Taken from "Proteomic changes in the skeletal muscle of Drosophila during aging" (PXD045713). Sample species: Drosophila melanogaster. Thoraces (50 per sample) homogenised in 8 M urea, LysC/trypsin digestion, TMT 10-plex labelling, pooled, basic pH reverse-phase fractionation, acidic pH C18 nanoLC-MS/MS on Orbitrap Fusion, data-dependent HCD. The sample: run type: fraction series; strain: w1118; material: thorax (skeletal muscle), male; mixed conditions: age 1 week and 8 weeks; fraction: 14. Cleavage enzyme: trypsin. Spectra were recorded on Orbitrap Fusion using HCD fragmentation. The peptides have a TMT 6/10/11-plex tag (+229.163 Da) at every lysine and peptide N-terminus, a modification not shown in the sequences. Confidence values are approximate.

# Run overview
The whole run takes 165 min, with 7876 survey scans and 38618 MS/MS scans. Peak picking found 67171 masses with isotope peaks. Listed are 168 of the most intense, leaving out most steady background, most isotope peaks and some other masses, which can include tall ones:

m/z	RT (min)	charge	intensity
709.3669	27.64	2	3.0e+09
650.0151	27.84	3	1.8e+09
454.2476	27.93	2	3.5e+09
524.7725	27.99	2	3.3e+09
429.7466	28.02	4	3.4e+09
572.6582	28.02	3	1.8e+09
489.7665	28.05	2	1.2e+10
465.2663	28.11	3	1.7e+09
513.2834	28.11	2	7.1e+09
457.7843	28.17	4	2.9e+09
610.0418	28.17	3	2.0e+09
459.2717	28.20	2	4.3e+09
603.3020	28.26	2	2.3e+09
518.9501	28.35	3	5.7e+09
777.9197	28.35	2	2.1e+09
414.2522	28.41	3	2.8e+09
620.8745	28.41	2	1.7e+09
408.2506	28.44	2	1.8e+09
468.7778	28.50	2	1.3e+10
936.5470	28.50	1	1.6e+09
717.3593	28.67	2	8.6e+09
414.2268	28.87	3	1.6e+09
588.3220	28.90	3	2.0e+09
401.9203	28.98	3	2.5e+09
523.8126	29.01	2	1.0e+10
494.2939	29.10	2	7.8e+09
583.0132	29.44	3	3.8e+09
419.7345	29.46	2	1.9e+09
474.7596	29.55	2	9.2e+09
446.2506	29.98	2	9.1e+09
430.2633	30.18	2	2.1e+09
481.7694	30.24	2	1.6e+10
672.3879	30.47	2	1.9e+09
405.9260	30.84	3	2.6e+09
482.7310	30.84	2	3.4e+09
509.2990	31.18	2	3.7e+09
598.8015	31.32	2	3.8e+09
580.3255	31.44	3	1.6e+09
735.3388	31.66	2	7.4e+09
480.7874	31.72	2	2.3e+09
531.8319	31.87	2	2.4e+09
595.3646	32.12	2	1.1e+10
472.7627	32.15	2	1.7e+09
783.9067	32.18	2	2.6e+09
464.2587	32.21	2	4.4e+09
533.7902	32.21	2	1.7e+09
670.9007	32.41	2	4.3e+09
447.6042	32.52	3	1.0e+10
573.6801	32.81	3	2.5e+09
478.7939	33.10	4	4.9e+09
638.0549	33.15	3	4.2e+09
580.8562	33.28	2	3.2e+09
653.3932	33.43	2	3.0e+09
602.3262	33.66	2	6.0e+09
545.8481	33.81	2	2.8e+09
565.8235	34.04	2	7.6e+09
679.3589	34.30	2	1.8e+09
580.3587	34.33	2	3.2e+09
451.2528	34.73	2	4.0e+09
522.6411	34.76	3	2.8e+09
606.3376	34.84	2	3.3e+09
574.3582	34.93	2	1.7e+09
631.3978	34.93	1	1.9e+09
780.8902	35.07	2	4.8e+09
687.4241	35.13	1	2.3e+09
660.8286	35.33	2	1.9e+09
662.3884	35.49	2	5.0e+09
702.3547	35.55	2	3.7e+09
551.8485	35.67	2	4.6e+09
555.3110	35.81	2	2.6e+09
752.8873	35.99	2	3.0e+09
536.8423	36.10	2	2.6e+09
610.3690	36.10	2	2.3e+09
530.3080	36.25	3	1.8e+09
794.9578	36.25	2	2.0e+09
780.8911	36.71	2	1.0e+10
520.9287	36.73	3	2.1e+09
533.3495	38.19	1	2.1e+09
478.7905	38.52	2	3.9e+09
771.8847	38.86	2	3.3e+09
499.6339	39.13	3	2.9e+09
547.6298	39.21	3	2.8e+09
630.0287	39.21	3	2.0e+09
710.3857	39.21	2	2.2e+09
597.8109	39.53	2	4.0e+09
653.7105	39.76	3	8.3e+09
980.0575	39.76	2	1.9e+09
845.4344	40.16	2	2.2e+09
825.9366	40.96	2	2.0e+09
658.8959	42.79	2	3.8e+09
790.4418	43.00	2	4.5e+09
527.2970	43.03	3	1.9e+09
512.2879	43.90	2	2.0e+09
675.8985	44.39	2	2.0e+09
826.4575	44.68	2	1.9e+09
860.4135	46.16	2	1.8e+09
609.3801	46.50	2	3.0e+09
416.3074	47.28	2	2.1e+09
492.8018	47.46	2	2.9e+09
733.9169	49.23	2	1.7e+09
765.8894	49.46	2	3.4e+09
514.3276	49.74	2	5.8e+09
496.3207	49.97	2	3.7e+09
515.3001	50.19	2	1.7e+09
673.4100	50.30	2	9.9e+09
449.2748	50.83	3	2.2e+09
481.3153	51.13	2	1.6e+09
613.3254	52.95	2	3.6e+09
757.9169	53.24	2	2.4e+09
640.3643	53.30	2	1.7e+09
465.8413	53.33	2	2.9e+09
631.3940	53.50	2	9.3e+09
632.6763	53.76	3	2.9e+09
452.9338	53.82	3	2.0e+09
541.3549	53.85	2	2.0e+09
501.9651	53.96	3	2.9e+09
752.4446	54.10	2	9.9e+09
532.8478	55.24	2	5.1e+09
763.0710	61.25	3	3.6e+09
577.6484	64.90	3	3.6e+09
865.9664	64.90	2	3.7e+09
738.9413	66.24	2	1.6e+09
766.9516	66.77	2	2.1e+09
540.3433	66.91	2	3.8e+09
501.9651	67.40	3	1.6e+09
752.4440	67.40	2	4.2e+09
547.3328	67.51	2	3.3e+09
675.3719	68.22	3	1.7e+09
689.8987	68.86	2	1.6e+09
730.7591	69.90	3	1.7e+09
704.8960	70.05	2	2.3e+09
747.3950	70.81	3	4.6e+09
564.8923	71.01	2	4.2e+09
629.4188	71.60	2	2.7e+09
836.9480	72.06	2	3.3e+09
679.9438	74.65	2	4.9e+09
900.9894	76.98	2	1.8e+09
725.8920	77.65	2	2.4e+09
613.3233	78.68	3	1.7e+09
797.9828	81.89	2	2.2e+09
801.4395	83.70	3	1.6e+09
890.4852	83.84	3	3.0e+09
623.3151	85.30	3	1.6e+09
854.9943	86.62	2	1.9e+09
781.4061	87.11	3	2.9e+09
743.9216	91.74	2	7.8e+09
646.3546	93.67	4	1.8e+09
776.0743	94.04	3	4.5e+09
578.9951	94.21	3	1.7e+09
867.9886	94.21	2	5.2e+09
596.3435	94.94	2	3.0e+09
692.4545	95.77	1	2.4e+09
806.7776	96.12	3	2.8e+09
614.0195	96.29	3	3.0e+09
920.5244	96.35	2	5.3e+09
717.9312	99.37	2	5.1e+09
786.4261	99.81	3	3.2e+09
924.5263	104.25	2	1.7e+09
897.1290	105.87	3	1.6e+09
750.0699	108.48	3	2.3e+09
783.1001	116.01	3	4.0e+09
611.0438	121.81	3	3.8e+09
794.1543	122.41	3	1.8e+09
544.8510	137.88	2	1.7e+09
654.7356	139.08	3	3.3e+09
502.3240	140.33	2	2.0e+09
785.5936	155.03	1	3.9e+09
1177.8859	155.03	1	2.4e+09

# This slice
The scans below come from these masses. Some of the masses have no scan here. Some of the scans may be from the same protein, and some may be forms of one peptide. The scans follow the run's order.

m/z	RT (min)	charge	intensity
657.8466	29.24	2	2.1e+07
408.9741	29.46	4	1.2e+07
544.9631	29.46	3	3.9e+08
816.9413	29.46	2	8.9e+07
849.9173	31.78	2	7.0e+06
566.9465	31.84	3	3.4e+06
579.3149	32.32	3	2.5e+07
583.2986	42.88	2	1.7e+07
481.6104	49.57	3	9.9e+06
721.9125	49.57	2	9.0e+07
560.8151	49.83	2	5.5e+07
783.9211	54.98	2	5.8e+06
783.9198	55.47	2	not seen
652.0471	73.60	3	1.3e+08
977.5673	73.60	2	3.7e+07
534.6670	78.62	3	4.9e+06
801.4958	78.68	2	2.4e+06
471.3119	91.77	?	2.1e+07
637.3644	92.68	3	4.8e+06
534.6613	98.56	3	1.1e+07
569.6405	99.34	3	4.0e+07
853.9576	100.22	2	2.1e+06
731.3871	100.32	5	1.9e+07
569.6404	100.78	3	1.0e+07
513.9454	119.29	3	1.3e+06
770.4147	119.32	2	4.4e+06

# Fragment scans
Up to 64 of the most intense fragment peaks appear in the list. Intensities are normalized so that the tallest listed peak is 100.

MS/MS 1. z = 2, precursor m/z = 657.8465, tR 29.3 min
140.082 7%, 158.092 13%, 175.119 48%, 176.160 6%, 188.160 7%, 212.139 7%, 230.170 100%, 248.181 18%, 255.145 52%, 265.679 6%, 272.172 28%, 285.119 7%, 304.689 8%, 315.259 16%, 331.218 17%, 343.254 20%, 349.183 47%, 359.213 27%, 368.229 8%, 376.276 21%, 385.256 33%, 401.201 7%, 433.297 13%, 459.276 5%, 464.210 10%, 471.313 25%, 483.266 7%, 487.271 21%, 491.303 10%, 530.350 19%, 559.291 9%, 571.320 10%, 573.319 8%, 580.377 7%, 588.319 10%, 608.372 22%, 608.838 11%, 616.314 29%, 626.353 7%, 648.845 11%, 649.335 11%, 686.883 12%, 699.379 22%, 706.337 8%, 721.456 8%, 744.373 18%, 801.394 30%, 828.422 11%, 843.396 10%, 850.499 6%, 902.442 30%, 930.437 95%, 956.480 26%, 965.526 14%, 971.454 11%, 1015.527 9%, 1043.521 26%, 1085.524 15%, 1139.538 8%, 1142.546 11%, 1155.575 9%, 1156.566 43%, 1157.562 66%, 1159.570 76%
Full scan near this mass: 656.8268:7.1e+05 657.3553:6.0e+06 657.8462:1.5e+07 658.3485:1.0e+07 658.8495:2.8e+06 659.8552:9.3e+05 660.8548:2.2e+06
Fragment ions:
y1	175.12
y2	272.17
y3	385.26
y5	571.32
y6	699.38
y7	828.42
y8	956.48
b1	359.21
b2	487.27
b3	616.31
b4	744.37
b5	801.39
b6	930.44
b7	1043.52
y1-NH3	158.09
y2-NH3	255.15
y3-NH3	368.23
a1	331.22
a2	459.28
a3	588.32
a6	902.44
a7	1015.53
precursor-H2O(2+)	648.85
precursor-NH3(2+)	649.34
intact tag	230.17
Match: EQEQGELPR (very high, 99%)
From: CAP, isoform AE (CAP, A0A6M3Q762)

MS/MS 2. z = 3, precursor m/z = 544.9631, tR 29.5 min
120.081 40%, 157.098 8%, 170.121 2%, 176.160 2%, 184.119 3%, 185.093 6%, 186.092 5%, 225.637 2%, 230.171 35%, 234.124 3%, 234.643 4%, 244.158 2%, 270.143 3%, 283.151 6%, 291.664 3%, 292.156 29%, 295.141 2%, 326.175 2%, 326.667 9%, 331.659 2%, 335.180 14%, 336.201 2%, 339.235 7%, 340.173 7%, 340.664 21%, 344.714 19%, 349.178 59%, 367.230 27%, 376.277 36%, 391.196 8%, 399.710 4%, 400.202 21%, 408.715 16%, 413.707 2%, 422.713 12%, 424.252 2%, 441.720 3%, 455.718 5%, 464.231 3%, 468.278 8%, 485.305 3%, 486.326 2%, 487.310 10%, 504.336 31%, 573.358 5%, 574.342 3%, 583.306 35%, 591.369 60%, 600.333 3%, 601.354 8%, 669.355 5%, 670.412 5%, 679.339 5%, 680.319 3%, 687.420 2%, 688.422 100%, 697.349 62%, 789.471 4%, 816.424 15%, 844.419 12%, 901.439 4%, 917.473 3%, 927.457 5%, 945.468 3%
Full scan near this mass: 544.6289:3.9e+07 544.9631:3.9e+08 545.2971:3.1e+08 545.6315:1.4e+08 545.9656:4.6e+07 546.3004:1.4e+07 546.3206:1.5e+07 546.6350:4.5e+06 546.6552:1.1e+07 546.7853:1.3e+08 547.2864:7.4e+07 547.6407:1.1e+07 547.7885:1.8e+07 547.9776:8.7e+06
Fragment ions:
y1	376.28
y2	504.34
y3	591.37
y4	688.42
y4(2+)	344.71
y5	789.47
b1	367.23
b1(2+)	184.12
b2	468.28
b2(2+)	234.64
b3	583.31
b3(2+)	292.16
b4	697.35
b4(2+)	349.18
b5	844.42
b5(2+)	422.71
b6	945.47
y2-H2O	486.33
y2-NH3	487.31
y2-NH3(2+)	244.16
y3-H2O	573.36
y3-NH3	574.34
y4-H2O	670.41
y4-NH3(2+)	336.20
b2-H2O(2+)	225.64
b3-H2O(2+)	283.15
b4-H2O	679.34
b4-NH3	680.32
b4-H2O(2+)	340.17
b4-NH3(2+)	340.66
b5-H2O(2+)	413.71
b6-H2O	927.46
b6-H2O(2+)	464.23
a1	339.24
a4	669.36
a5	816.42
a6	917.47
internal PS-CO	157.10
internal PS	185.09
Imm-F	120.08
intact tag	230.17
Match: HTDNFTPSQK (very high, 99%)
From: CAP, isoform AE (CAP, A0A6M3Q762)

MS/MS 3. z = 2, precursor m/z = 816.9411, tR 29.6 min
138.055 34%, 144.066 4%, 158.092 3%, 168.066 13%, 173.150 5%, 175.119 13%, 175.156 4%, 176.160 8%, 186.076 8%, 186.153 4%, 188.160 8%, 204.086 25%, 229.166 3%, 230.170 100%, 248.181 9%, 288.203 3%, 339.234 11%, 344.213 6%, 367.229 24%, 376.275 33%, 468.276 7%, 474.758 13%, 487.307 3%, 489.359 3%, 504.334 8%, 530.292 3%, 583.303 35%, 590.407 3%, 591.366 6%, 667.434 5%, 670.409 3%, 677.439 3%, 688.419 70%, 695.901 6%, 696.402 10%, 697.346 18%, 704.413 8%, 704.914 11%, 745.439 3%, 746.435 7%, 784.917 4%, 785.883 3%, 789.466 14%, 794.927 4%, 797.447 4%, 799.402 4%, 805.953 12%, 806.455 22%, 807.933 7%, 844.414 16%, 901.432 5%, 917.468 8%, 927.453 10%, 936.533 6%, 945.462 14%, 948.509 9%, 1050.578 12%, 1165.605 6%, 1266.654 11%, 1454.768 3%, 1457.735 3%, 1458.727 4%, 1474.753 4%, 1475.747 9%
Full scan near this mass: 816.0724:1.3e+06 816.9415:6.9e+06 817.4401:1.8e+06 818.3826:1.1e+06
Same neutral mass as scan 2, at another charge and at about the same time. The peaks in common include that scan's b4, b5, b6, y1, y2, y3, y4 and y5.
Fragment ions:
y1	376.28
y2	504.33
y3	591.37
y4	688.42
y5	789.47
y6	936.53
y7	1050.58
y8	1165.61
y9	1266.65
b1	367.23
b2	468.28
b3	583.30
b4	697.35
b5	844.41
b6	945.46
y2-NH3	487.31
y4-H2O	670.41
b6-H2O	927.45
a1	339.23
a6	917.47
precursor-H2O(2+)	807.93
intact tag	230.17
Match: HTDNFTPSQK (very high, 99%)
From: CAP, isoform AE (CAP, A0A6M3Q762)

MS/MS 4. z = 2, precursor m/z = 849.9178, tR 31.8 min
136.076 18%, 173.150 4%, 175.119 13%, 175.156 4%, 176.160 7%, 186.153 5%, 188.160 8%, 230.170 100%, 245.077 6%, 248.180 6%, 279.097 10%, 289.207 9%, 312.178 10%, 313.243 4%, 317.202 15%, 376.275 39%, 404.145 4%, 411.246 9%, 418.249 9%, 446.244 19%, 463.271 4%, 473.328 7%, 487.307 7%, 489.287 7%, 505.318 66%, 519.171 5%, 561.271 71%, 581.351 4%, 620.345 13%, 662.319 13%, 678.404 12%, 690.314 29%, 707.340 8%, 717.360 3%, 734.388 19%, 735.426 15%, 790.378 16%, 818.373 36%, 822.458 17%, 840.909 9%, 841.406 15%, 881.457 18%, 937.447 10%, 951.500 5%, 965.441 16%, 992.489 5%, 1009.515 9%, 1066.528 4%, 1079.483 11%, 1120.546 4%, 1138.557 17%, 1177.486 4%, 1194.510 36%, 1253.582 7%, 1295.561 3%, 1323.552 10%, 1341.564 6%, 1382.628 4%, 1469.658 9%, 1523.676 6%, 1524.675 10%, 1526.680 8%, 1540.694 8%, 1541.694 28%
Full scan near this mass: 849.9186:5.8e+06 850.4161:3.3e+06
Fragment ions:
y1	376.28
y2	505.32
y3	620.35
y4	734.39
y5	881.46
y6	1009.52
y7	1138.56
y8	1253.58
y9	1382.63
b1	317.20
b2	446.24
b3	561.27
b4	690.31
b5	818.37
b6	965.44
b7	1079.48
b8	1194.51
b9	1323.55
y2-H2O	487.31
y4-NH3	717.36
y6-NH3	992.49
y7-H2O	1120.55
b8-NH3	1177.49
a1	289.21
a2	418.25
a4	662.32
a5	790.38
a6	937.45
a9	1295.56
precursor-H2O(2+)	840.91
precursor-NH3(2+)	841.41
internal ED	245.08
intact tag	230.17
Match: SEDEQFNDEK (very high, 99%)
From: Protein Mo25 (Mo25, P91891)

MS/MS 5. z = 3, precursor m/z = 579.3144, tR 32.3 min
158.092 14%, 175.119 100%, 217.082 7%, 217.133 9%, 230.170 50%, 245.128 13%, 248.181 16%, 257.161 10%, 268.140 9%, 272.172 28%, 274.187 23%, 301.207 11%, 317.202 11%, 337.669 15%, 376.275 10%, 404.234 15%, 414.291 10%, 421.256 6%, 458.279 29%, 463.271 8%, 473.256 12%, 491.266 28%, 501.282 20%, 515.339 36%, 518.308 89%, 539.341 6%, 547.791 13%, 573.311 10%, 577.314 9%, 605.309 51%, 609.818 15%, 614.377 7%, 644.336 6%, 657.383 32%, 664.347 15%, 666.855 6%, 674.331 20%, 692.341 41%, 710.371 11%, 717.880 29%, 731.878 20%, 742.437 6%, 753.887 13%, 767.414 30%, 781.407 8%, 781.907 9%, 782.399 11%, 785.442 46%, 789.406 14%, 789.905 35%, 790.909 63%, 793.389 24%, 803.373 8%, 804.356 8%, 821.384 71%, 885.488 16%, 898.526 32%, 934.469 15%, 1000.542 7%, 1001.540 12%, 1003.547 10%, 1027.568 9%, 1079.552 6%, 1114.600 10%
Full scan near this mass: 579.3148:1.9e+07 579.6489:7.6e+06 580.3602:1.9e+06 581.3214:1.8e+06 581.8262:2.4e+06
Fragment ions:
y1	175.12
y2	274.19
y3	421.26
y4	518.31
y7(2+)	458.28
y11(2+)	666.86
y12(2+)	710.37
b1	317.20
b2	404.23
b3	491.27
b4	605.31
b5	692.34
b6	821.38
b7	934.47
b9(2+)	609.82
b11(2+)	731.88
b12(2+)	781.41
y1-NH3	158.09
y2-NH3	257.16
y4-NH3	501.28
y5-NH3	657.38
y6-NH3	785.44
y7-NH3	898.53
y8-NH3	1027.57
y9-NH3	1114.60
b3-H2O	473.26
b5-H2O	674.33
b6-H2O	803.37
b6-NH3	804.36
a3	463.27
a4	577.31
a5	664.35
a6	793.39
precursor-H2O(3+)	573.31
internal SE	217.08
internal PF-CO	217.13
internal PF	245.13
intact tag	230.17
b12(2+) M+1	781.91
Match: SSSNSELQRPFVR (very high, 99%)
From: CAP, isoform AE (CAP, A0A6M3Q762)

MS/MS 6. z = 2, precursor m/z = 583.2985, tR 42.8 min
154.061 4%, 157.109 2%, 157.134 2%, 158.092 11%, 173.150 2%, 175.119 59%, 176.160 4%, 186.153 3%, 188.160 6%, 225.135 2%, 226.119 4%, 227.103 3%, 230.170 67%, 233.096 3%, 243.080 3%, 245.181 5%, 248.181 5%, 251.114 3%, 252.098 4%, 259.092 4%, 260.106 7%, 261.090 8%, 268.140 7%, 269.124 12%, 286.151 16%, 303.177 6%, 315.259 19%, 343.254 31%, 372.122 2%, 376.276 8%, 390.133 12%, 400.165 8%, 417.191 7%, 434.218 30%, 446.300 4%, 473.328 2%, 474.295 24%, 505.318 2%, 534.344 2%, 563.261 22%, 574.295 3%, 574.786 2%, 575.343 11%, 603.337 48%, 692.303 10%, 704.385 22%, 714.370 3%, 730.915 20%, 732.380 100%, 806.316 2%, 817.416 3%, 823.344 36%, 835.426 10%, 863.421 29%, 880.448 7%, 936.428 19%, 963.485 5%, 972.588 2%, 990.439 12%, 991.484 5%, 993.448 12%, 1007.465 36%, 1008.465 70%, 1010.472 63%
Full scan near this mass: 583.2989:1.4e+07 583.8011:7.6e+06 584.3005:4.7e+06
Fragment ions:
y1	175.12
y2	303.18
y3	434.22
y4	563.26
y5	692.30
y6	823.34
b1	343.25
b2	474.30
b3	603.34
b4	732.38
b5	863.42
b6	991.48
y1-H2O	157.11
y1-NH3	158.09
y2-NH3	286.15
y3-NH3	417.19
y6-NH3	806.32
b4-H2O	714.37
a1	315.26
a2	446.30
a3	575.34
a4	704.39
a5	835.43
a6	963.49
precursor-H2O(2+)	574.30
precursor-NH3(2+)	574.79
internal ME-CO	233.10
internal ME-H2O	243.08
internal EE	259.09
internal MQ	260.11
internal ME	261.09
internal MEE-H2O	372.12
internal MEE	390.13
intact tag	230.17
Match: LMEEMQR (very high, 99%)
From: CAP, isoform AE (CAP, A0A6M3Q762)

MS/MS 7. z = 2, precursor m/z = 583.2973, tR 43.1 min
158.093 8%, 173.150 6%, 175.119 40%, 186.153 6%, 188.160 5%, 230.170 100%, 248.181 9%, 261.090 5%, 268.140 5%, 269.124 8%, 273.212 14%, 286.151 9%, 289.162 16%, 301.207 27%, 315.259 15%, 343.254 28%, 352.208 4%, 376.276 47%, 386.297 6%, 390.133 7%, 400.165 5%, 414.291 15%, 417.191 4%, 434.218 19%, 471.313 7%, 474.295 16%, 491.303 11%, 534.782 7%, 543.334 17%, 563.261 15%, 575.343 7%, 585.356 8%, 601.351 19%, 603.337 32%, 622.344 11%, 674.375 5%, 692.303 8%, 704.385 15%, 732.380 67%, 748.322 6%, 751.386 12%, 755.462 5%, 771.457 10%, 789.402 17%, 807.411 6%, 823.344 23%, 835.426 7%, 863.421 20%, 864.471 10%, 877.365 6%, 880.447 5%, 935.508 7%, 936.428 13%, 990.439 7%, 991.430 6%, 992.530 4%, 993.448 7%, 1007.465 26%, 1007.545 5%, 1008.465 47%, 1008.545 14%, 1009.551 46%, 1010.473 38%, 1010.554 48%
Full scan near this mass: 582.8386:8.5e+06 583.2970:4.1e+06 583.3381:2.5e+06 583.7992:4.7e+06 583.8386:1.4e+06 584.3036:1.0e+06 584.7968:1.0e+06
The same precursor as scan 6 and at about the same time. Shared peaks include scan 6's b3, b4, b5, y1, y3, y4, y5 and y6.
Fragment ions:
y1	175.12
y3	434.22
y4	563.26
y5	692.30
y6	823.34
b1	343.25
b2	474.30
b3	603.34
b4	732.38
b5	863.42
y1-NH3	158.09
y2-NH3	286.15
y3-NH3	417.19
a1	315.26
a3	575.34
a4	704.39
a5	835.43
internal MEE	390.13
intact tag	230.17
Match: LMEEMQR (very high, 99%)
From: CAP, isoform AE (CAP, A0A6M3Q762)

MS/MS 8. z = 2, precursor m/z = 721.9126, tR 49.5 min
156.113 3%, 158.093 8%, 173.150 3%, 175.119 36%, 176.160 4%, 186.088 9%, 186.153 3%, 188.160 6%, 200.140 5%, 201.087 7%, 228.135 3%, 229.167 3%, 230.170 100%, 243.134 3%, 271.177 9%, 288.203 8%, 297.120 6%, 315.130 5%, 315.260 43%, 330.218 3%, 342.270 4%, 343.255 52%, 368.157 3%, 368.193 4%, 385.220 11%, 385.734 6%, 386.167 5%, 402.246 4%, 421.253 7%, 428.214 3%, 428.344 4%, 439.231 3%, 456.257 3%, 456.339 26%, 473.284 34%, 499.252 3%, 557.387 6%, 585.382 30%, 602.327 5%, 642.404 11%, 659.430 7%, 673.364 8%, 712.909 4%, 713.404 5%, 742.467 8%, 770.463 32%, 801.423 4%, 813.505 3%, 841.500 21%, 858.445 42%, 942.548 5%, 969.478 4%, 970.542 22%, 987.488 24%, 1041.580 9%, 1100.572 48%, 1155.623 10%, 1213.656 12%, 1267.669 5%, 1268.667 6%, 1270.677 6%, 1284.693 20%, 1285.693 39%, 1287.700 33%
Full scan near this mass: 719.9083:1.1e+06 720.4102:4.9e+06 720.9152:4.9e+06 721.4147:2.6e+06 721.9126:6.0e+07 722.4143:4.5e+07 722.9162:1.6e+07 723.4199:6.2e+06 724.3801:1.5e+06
Fragment ions:
y1	175.12
y2	288.20
y3	402.25
y4	473.28
y5	602.33
y6	673.36
y7	801.42
y8	858.45
y9	987.49
y10	1100.57
b1	343.26
b2	456.34
b3	585.38
b4	642.40
b5	770.46
b6	841.50
b7	970.54
b8	1041.58
b9	1155.62
y1-NH3	158.09
y2-NH3	271.18
y3-NH3	385.22
y4-NH3	456.26
y9-H2O	969.48
a1	315.26
a2	428.34
a3	557.39
a5	742.47
a6	813.51
a7	942.55
precursor-H2O(2+)	712.91
precursor-NH3(2+)	713.40
internal GQ	186.09
internal NL-CO	200.14
internal AE	201.09
internal NL	228.14
internal LE	243.13
internal EGQ-H2O	297.12
internal EGQ	315.13
internal EGQA	386.17
internal LEGQ	428.21
intact tag	230.17
Match: ILEGQAEANLR (very high, 99%)
From: CAP, isoform AE (CAP, A0A6M3Q762)

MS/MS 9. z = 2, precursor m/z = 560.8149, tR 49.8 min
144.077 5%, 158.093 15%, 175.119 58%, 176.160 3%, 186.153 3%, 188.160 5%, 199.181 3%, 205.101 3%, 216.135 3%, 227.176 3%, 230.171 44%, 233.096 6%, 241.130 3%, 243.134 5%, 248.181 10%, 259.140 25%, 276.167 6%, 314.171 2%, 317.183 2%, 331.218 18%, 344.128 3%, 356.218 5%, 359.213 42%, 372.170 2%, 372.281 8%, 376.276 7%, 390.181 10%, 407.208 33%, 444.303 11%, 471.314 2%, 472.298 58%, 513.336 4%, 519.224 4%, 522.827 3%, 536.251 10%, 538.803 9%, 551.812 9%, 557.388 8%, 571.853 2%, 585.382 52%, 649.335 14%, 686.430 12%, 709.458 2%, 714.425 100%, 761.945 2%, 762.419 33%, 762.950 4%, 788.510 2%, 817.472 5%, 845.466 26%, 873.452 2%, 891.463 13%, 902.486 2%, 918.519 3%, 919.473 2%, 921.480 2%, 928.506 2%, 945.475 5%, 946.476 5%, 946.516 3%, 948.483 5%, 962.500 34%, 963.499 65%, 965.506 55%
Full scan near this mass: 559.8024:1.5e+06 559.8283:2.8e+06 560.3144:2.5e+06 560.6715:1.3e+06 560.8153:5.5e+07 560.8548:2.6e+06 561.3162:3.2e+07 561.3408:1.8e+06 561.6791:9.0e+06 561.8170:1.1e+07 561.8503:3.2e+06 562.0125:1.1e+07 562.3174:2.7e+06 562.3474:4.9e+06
Fragment ions:
y1	175.12
y2	276.17
y3	407.21
y4	536.25
y5	649.34
y6	762.42
b1	359.21
b2	472.30
b3	585.38
b4	714.43
b5	845.47
b6	946.52
y1-NH3	158.09
y2-NH3	259.14
y3-NH3	390.18
y4-NH3	519.22
b6-H2O	928.51
a1	331.22
a2	444.30
a3	557.39
a4	686.43
a5	817.47
a6	918.52
precursor-H2O(2+)	551.81
internal LI-CO	199.18
internal MT-CO	205.10
internal LI	227.18
internal MT	233.10
internal IE	243.13
internal LIE	356.22
intact tag	230.17
Match: ELIEMTR (very high, 99%)
From: CAP, isoform AE (CAP, A0A6M3Q762)

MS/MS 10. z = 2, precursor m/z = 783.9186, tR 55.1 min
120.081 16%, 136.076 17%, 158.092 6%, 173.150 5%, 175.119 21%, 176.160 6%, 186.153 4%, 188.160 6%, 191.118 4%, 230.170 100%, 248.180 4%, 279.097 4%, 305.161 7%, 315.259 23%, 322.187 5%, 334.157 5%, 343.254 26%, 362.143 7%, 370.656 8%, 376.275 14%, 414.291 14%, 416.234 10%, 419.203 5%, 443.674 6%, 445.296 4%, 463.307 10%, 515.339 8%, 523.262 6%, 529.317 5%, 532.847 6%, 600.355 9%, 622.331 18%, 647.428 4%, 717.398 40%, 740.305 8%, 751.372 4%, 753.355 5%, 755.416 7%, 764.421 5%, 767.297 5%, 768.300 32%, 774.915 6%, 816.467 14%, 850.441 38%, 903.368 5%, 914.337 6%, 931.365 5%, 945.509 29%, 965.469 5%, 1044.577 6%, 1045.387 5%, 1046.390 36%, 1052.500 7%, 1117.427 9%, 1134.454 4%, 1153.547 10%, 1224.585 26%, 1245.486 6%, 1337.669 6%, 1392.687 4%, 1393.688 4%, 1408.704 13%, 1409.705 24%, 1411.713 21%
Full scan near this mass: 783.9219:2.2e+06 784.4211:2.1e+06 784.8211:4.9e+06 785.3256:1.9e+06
Fragment ions:
y1	175.12
y2	322.19
y4	523.26
y5	622.33
y6	751.37
y7	850.44
y8	965.47
y9	1052.50
y10	1153.55
y11	1224.59
b1	343.25
b2	414.29
b3	515.34
b5	717.40
b6	816.47
b7	945.51
b8	1044.58
y1-NH3	158.09
y2-NH3	305.16
y3-NH3	419.20
a1	315.26
precursor-H2O(2+)	774.92
Imm-F	120.08
intact tag	230.17
Match: IATSDVEVSNFR (very high, 99%)
From: Uncharacterized protein, isoform B (Glug, A0A0B4KGW3)

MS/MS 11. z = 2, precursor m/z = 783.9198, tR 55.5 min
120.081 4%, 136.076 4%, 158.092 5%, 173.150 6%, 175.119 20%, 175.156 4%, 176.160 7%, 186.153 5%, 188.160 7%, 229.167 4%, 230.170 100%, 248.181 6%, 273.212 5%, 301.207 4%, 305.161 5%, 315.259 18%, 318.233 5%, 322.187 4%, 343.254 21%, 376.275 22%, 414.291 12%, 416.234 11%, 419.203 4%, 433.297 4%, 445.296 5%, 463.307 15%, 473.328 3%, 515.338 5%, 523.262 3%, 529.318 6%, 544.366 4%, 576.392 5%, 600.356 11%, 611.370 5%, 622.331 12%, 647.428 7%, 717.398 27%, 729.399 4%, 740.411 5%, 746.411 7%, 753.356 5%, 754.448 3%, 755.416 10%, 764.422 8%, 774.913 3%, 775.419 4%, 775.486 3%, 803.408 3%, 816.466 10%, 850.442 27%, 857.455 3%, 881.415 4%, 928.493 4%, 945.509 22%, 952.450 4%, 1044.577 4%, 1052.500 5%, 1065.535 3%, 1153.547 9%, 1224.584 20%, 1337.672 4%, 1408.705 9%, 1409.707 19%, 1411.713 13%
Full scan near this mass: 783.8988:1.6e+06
The same precursor as scan 10 and at about the same time. Recurring here: that scan's y1, y2, y4, y5, y7, y9, y10 and y11.
Fragment ions:
y1	175.12
y2	322.19
y4	523.26
y5	622.33
y7	850.44
y9	1052.50
y10	1153.55
y11	1224.58
b1	343.25
b2	414.29
b3	515.34
b5	717.40
b6	816.47
b7	945.51
b8	1044.58
y1-NH3	158.09
y2-NH3	305.16
y3-NH3	419.20
a1	315.26
precursor-H2O(2+)	774.91
Imm-F	120.08
intact tag	230.17
precursor-H2O(2+) M+1	775.42
Match: IATSDVEVSNFR (very high, 99%)
From: Uncharacterized protein, isoform B (Glug, A0A0B4KGW3)

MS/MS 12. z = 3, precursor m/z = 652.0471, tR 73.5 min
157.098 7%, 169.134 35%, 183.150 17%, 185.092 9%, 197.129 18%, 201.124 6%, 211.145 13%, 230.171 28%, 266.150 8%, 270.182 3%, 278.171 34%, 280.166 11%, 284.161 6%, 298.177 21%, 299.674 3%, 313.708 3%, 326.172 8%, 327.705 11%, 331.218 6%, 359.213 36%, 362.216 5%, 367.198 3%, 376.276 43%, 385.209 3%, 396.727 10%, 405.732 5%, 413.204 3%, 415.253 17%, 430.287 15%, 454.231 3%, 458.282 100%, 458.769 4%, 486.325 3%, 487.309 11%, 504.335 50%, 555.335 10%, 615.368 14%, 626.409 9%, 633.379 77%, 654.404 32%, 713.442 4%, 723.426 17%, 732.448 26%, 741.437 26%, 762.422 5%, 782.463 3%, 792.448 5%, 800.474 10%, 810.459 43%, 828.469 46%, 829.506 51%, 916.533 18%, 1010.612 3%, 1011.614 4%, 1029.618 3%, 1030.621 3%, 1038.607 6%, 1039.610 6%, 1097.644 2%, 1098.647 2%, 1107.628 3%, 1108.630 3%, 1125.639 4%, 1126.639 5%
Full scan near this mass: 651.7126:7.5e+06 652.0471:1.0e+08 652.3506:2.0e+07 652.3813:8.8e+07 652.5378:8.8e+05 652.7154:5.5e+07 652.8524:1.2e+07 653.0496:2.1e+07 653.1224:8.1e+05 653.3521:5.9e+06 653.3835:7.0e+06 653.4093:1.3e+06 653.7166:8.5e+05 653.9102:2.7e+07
Fragment ions:
y1	376.28
y2	504.34
y3	633.38
y4	732.45
y5	829.51
y5(2+)	415.25
y6	916.53
y6(2+)	458.77
y7	1029.62
b1	359.21
b2	458.28
b3	555.34
b4	654.40
b5	741.44
b6	828.47
b8	1038.61
b9	1125.64
y2-H2O	486.33
y2-NH3	487.31
y3-H2O	615.37
y7-H2O	1011.61
b5-H2O	723.43
b6-H2O	810.46
b9-H2O	1107.63
a1	331.22
a2	430.29
a4	626.41
a5	713.44
a6	800.47
a8	1010.61
a9	1097.64
internal SP-CO	157.10
internal VP-CO	169.13
internal PL-CO	183.15
internal SP	185.09
internal VP	197.13
internal LS	201.12
internal PL	211.15
internal PVS-H2O	266.15
internal SPL-H2O	280.17
internal PVS	284.16
internal SPL	298.18
internal PVE	326.17
internal SSPL	385.21
internal SPVE	413.20
internal PVEQ	454.23
intact tag	230.17
y7 M+1	1030.62
b8 M+1	1039.61
a9 M+1	1098.65
b9-H2O M+1	1108.63
b9 M+1	1126.64
Match: EVPVSSPLSPVEQK (very high, 99%)
From: CAP, isoform AE (CAP, A0A6M3Q762)

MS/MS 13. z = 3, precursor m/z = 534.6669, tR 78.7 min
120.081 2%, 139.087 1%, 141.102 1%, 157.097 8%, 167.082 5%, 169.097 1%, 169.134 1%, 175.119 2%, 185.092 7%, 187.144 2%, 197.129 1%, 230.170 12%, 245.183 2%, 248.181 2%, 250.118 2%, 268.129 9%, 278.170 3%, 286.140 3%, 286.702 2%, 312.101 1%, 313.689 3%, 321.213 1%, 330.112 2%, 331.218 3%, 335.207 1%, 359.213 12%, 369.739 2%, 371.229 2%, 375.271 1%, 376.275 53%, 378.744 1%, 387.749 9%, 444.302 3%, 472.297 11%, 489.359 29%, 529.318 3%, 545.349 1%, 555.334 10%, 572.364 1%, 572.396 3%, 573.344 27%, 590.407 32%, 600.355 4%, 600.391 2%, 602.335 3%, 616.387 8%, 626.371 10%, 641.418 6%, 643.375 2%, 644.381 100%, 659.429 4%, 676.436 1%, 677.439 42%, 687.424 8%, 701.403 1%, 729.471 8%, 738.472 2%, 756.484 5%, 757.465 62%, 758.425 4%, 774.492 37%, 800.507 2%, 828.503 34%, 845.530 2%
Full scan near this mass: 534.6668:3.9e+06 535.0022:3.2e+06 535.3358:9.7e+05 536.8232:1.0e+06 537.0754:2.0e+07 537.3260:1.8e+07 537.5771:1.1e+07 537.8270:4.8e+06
Fragment ions:
y1	376.28
y2	489.36
y2(2+)	245.18
y3	590.41
y4	677.44
y5	774.49
y5(2+)	387.75
y6	845.53
b1	359.21
b2	472.30
b3	573.34
b4	644.38
b5	757.47
b6	828.50
y3-H2O	572.40
y3-H2O(2+)	286.70
y4-H2O	659.43
y5-H2O	756.48
y5-H2O(2+)	378.74
b3-H2O	555.33
b4-H2O	626.37
a1	331.22
a2	444.30
a3	545.35
a4	616.39
a5	729.47
a6	800.51
internal AP-CO	141.10
internal PS-CO	157.10
internal PS-H2O	167.08
internal AP	169.10
internal PS	185.09
internal PST-H2O	268.13
internal PST	286.14
intact tag	230.17
Match: EITALAPSTIK (very high, 99%)
From: Actin-87E (Act87E, P10981) (or a close relative)

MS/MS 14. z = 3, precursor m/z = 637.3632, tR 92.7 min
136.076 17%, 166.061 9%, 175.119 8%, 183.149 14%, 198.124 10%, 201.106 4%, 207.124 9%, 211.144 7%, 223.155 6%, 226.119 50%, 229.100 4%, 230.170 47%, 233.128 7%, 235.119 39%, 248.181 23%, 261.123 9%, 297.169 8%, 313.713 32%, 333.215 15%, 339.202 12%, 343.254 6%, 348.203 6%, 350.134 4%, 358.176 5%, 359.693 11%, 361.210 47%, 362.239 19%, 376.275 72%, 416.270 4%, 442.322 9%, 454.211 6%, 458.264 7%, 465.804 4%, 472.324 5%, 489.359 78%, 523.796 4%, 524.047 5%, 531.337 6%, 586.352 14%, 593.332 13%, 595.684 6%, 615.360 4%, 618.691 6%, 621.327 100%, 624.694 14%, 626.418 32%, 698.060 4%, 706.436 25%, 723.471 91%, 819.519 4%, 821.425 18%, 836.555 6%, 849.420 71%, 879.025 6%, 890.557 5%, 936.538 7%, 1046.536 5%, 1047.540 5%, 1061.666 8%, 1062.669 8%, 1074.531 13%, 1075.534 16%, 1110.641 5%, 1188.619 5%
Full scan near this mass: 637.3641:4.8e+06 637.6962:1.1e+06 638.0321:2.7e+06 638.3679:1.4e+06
Fragment ions:
y1	376.28
y2	489.36
y3	626.42
y3(2+)	313.71
y4	723.47
y4(2+)	362.24
y5	836.56
y7	1061.67
y7(2+)	531.34
b1	361.21
b2	458.26
b3	621.33
b5	849.42
b7	1074.53
a1	333.22
a3	593.33
a5	821.43
a7	1046.54
internal LP-CO	183.15
internal PQ-CO	198.12
internal PM-CO	201.11
internal PH-CO	207.12
internal LP	211.14
internal PQ	226.12
internal PM	229.10
internal PY-CO	233.13
internal PH	235.12
internal PY	261.12
internal PQL	339.20
internal LPH	348.20
internal PYP	358.18
internal PMPQ	454.21
Imm-Y	136.08
intact tag	230.17
a7 M+1	1047.54
y7 M+1	1062.67
b7 M+1	1075.53
Match: MPYPMPQLPHIK (very high, 99%)
From: CAP, isoform AE (CAP, A0A6M3Q762)

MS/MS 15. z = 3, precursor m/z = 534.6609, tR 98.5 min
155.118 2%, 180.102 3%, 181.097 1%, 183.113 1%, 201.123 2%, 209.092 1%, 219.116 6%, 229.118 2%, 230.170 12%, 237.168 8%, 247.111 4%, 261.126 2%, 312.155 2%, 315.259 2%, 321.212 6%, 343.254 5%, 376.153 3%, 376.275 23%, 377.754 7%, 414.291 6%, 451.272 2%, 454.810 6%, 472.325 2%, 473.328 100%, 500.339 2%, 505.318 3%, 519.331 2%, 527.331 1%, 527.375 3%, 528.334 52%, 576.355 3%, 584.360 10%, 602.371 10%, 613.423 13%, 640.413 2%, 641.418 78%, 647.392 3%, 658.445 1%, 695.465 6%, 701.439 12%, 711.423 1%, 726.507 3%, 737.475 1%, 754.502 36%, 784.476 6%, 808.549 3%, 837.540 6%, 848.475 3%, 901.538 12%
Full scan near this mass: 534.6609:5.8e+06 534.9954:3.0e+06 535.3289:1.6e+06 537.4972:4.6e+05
Fragment ions:
y1	376.28
y2	473.33
y2(2+)	237.17
y3	602.37
y4	701.44
b1	343.25
b6	901.54
y3-H2O	584.36
b6-CH4SO	837.54
a1	315.26
intact tag	230.17
Match: IM[+15.9949]ANLLVEPK (low, 60%); else another sequence or form (low, 40%)
From: GH07959p (Dmel\CG7227, Q9VLU7), if the peptide is right

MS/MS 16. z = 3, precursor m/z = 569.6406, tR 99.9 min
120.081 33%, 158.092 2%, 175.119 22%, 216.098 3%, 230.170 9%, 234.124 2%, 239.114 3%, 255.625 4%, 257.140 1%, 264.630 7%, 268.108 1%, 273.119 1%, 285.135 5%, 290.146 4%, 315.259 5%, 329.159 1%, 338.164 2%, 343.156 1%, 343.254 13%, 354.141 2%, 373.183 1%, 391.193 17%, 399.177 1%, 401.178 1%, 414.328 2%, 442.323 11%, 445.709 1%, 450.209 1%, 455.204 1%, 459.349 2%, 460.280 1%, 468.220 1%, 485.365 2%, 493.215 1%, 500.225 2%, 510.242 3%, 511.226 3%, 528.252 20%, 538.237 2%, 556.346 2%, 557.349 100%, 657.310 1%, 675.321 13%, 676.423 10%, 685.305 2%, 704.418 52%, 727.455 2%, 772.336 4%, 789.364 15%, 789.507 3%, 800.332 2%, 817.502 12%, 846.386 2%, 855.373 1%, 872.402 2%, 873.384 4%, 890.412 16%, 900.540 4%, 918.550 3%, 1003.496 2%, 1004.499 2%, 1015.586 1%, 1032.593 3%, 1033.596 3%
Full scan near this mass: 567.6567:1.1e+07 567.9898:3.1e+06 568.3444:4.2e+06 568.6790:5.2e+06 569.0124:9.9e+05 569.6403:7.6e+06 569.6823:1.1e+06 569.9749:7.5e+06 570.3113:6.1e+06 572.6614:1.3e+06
Fragment ions:
y1	175.12
y2	290.15
y3	391.19
y4	528.25
y4(2+)	264.63
y5	675.32
y5(2+)	338.16
y6	789.36
y7	890.41
y7(2+)	445.71
y8	1003.50
b1	343.25
b2	442.32
b3	557.35
b4	704.42
b5	817.50
b6	918.55
b7	1032.59
y1-NH3	158.09
y2-NH3	273.12
y3-H2O	373.18
y4-H2O	510.24
y4-NH3	511.23
y4-H2O(2+)	255.63
y5-H2O	657.31
y5-H2O(2+)	329.16
y6-NH3	772.34
y7-H2O	872.40
y7-NH3	873.38
b6-H2O	900.54
a1	315.26
a2	414.33
a4	676.42
a5	789.51
internal TN	216.10
internal HT	239.11
internal FH-CO	257.14
internal FH	285.14
internal HTD	354.14
internal NFH	399.18
internal TNFH	500.23
Imm-F	120.08
intact tag	230.17
y8 M+1	1004.50
b7 M+1	1033.60
Match: LVDFLTNFHTDR (very high, 99%)
From: Protein Mo25 (Mo25, P91891)

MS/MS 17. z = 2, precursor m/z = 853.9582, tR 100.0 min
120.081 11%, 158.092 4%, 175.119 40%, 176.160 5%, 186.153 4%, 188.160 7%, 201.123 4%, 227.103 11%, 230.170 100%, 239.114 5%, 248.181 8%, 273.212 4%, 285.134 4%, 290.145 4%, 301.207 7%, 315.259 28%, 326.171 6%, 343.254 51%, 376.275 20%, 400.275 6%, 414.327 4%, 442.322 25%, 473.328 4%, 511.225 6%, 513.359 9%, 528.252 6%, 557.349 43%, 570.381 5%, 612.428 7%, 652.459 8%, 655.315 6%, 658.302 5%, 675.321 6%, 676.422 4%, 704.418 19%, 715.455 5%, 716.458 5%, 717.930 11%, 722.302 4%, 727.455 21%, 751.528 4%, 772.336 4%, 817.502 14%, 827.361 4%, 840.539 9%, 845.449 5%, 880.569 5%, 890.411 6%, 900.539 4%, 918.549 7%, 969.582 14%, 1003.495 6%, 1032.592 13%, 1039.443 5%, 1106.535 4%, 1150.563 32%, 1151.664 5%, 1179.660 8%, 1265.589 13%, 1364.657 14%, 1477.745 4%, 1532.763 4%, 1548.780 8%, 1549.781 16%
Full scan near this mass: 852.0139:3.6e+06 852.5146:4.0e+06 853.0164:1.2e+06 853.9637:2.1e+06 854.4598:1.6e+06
Same neutral mass as scan 16, in a different charge state and at about the same time. The peaks in common include that scan's b6, b7, y1, y2, y4, y5, y7 and y8.
Fragment ions:
y1	175.12
y2	290.15
y4	528.25
y5	675.32
y7	890.41
y8	1003.50
y9	1150.56
y10	1265.59
y11	1364.66
b1	343.25
b2	442.32
b3	557.35
b4	704.42
b5	817.50
b6	918.55
b7	1032.59
b8	1179.66
y1-NH3	158.09
y4-NH3	511.23
y6-NH3	772.34
b6-H2O	900.54
a1	315.26
a2	414.33
a4	676.42
a8	1151.66
precursor-NH3(2+)	845.45
internal HT	239.11
internal FH	285.13
Imm-F	120.08
intact tag	230.17
Match: LVDFLTNFHTDR (very high, 99%)
From: Protein Mo25 (Mo25, P91891)

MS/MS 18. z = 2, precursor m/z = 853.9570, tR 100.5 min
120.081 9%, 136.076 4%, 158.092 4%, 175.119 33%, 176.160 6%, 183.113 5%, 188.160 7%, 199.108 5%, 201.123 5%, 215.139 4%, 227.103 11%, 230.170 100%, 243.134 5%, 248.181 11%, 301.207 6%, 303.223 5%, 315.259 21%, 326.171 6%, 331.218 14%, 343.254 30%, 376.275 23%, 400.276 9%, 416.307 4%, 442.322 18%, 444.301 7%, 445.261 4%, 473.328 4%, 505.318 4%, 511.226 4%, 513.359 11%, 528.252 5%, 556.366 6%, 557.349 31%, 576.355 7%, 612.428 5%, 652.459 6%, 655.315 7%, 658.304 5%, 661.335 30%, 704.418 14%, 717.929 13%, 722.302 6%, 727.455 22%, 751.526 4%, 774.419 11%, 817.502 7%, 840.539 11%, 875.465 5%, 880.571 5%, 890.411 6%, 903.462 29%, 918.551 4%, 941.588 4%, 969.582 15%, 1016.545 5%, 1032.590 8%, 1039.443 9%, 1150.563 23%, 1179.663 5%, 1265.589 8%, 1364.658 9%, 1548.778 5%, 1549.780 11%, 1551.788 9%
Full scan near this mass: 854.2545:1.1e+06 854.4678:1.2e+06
The same neutral mass as scan 16, at another charge. Recurring here: scan 16's b3, b4, b5, b6, b7, y1, y4 and y7.
Fragment ions:
y1	175.12
y4	528.25
y7	890.41
y9	1150.56
y10	1265.59
y11	1364.66
b1	343.25
b2	442.32
b3	557.35
b4	704.42
b5	817.50
b6	918.55
b7	1032.59
b8	1179.66
y1-NH3	158.09
y4-NH3	511.23
a1	315.26
Imm-F	120.08
intact tag	230.17
Match: LVDFLTNFHTDR (very high, 99%)
From: Protein Mo25 (Mo25, P91891)

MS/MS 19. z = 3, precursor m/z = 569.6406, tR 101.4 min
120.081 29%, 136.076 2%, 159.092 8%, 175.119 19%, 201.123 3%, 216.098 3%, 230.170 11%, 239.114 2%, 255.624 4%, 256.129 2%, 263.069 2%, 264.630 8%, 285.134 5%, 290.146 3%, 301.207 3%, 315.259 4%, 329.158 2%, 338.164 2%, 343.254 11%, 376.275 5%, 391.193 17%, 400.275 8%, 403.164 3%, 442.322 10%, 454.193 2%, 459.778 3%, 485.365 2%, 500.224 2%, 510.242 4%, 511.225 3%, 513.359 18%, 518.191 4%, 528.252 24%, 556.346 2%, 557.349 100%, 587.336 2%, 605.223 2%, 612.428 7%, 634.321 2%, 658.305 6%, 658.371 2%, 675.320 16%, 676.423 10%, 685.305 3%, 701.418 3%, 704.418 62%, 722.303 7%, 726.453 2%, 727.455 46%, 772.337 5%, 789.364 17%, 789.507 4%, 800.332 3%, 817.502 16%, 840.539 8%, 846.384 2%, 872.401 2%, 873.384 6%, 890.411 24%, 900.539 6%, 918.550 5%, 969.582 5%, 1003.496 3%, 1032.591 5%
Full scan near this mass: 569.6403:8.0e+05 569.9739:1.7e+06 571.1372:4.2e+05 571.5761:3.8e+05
Same precursor as scan 16. Shared peaks include that scan's y3, y4, y4(2+), y5, y5(2+), y6, y7 and y8.
Fragment ions:
y1	175.12
y2	290.15
y3	391.19
y4	528.25
y4(2+)	264.63
y5	675.32
y5(2+)	338.16
y6	789.36
y7	890.41
y8	1003.50
b1	343.25
b2	442.32
b3	557.35
b4	704.42
b5	817.50
b6	918.55
b7	1032.59
y4-H2O	510.24
y4-NH3	511.23
y4-H2O(2+)	255.62
y5-H2O(2+)	329.16
y6-NH3	772.34
y7-H2O	872.40
y7-NH3	873.38
b6-H2O	900.54
a1	315.26
a4	676.42
a5	789.51
internal TN	216.10
internal HT	239.11
internal FH	285.13
internal TNFH	500.22
Imm-F	120.08
intact tag	230.17
Match: LVDFLTNFHTDR (very high, 99%)
From: Protein Mo25 (Mo25, P91891)

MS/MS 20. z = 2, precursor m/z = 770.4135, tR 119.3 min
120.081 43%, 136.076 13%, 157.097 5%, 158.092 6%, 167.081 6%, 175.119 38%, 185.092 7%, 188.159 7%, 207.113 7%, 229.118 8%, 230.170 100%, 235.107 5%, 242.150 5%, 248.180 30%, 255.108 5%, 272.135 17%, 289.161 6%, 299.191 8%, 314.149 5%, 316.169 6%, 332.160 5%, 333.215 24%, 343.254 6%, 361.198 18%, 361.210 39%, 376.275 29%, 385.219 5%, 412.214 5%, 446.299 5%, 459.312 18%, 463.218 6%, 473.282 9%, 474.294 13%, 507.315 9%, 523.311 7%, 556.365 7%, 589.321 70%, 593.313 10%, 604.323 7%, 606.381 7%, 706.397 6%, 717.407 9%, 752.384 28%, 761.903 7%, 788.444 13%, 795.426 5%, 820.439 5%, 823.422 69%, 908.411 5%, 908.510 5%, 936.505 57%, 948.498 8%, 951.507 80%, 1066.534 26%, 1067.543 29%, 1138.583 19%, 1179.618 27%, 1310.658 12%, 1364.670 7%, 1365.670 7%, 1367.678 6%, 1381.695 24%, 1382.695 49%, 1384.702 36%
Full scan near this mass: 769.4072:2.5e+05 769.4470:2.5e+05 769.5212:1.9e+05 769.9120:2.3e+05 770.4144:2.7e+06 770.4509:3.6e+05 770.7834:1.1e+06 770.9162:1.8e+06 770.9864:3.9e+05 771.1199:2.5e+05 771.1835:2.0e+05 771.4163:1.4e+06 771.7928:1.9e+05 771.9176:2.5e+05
Fragment ions:
y1	175.12
y2	289.16
y4	473.28
y5	604.32
y6	717.41
y7	788.44
y8	951.51
y9	1066.53
y10	1179.62
b1	361.21
b2	474.29
b3	589.32
b4	752.38
b5	823.42
b6	936.51
b7	1067.54
b8	1138.58
y1-NH3	158.09
y2-NH3	272.14
y3-NH3	385.22
a1	333.22
a2	446.30
a5	795.43
a6	908.51
precursor-NH3(2+)	761.90
internal YA-CO	207.11
internal LD	229.12
internal YA	235.11
internal ALM	316.17
internal LDYA	463.22
Imm-Y	136.08
intact tag	230.17
Match: MLDYALMALNR (very high, 99%)
From: Translation initiation factor eIF2B subunit epsilon (EG:86E4.1, O46090)

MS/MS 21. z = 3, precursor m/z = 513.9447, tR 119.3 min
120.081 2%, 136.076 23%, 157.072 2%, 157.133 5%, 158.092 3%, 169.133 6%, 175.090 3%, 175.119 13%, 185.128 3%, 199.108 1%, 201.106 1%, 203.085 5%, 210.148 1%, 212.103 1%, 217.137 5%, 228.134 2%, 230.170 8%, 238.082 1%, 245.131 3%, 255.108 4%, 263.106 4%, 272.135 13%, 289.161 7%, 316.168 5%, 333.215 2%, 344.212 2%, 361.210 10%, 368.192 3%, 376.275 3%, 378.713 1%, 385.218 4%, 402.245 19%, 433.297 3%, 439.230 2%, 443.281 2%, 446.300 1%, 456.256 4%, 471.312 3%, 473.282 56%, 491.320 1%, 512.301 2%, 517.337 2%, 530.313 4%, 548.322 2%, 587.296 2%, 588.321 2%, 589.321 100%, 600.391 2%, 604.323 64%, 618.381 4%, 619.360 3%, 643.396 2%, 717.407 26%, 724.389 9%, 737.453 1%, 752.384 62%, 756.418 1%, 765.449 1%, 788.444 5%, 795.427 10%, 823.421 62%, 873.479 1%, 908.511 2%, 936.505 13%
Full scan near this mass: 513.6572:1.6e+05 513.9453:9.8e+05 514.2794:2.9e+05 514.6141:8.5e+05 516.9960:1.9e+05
Same neutral mass as scan 20, in a different charge state and at about the same time. The peaks in common include scan 20's b5, b6, y1, y2, y4, y5, y6 and y7.
Fragment ions:
y1	175.12
y2	289.16
y3	402.25
y4	473.28
y5	604.32
y6	717.41
y7	788.44
b1	361.21
b3	589.32
b4	752.38
b5	823.42
b6	936.51
y1-NH3	158.09
y2-NH3	272.14
y3-NH3	385.22
y4-NH3	456.26
y5-NH3	587.30
a1	333.22
a2	446.30
a4	724.39
a5	795.43
a6	908.51
internal AL-CO	157.13
internal MA-CO	175.09
internal AL	185.13
internal MA	203.09
internal LM-CO	217.14
internal LN	228.13
internal LM	245.13
internal ALM	316.17
Imm-Y	136.08
intact tag	230.17
Match: MLDYALMALNR (very high, 99%)
From: Translation initiation factor eIF2B subunit epsilon (EG:86E4.1, O46090)

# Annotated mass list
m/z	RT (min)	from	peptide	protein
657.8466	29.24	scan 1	EQEQGELPR	CAP
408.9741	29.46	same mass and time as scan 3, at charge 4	HTDNFTPSQK	CAP
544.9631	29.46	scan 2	HTDNFTPSQK	CAP
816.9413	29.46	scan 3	HTDNFTPSQK	CAP
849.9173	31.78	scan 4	SEDEQFNDEK	Mo25
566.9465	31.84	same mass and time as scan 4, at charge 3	SEDEQFNDEK	Mo25
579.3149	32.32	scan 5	SSSNSELQRPFVR	CAP
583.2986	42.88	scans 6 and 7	LMEEMQR	CAP
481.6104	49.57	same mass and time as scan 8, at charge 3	ILEGQAEANLR	CAP
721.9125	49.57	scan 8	ILEGQAEANLR	CAP
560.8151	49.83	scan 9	ELIEMTR	CAP
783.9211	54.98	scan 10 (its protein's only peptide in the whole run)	IATSDVEVSNFR	Glug (rests on one peptide)
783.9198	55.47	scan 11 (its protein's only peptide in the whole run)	IATSDVEVSNFR	Glug (rests on one peptide)
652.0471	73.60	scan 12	EVPVSSPLSPVEQK	CAP
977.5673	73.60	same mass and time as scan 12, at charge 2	EVPVSSPLSPVEQK	CAP
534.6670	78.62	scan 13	EITALAPSTIK	Act87E (or a close relative)
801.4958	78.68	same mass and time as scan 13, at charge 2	EITALAPSTIK	Act87E (or a close relative)
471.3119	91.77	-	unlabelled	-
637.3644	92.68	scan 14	MPYPMPQLPHIK	CAP
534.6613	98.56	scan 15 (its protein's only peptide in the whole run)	IM[+15.9949]ANLLVEPK (uncertain)	GH07959p (Q9VLU7), if the peptide is right (rests on one peptide)
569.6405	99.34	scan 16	LVDFLTNFHTDR	Mo25
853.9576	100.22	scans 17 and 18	LVDFLTNFHTDR	Mo25
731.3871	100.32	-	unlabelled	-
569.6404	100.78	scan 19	LVDFLTNFHTDR	Mo25
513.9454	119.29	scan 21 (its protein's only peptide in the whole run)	MLDYALMALNR	EG:86E4.1 (rests on one peptide)
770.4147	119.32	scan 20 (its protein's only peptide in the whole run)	MLDYALMALNR	EG:86E4.1 (rests on one peptide)

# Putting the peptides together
- Scans 1, 2, 3, 5, 6, 7, 8, 9, 12 and 14: 8 peptides of CAP, isoform AE (CAP, A0A6M3Q762). These scans cover residues 785-791, 793-801, 962-973, 1619-1625, 1746-1756, 1935-1947, 2104-2117 and 2231-2240 of its 2519 residues.
- Scans 4, 16, 17, 18 and 19: 2 peptides of Protein Mo25 (Mo25, P91891). These scans cover residues 302-323 of its 339 residues.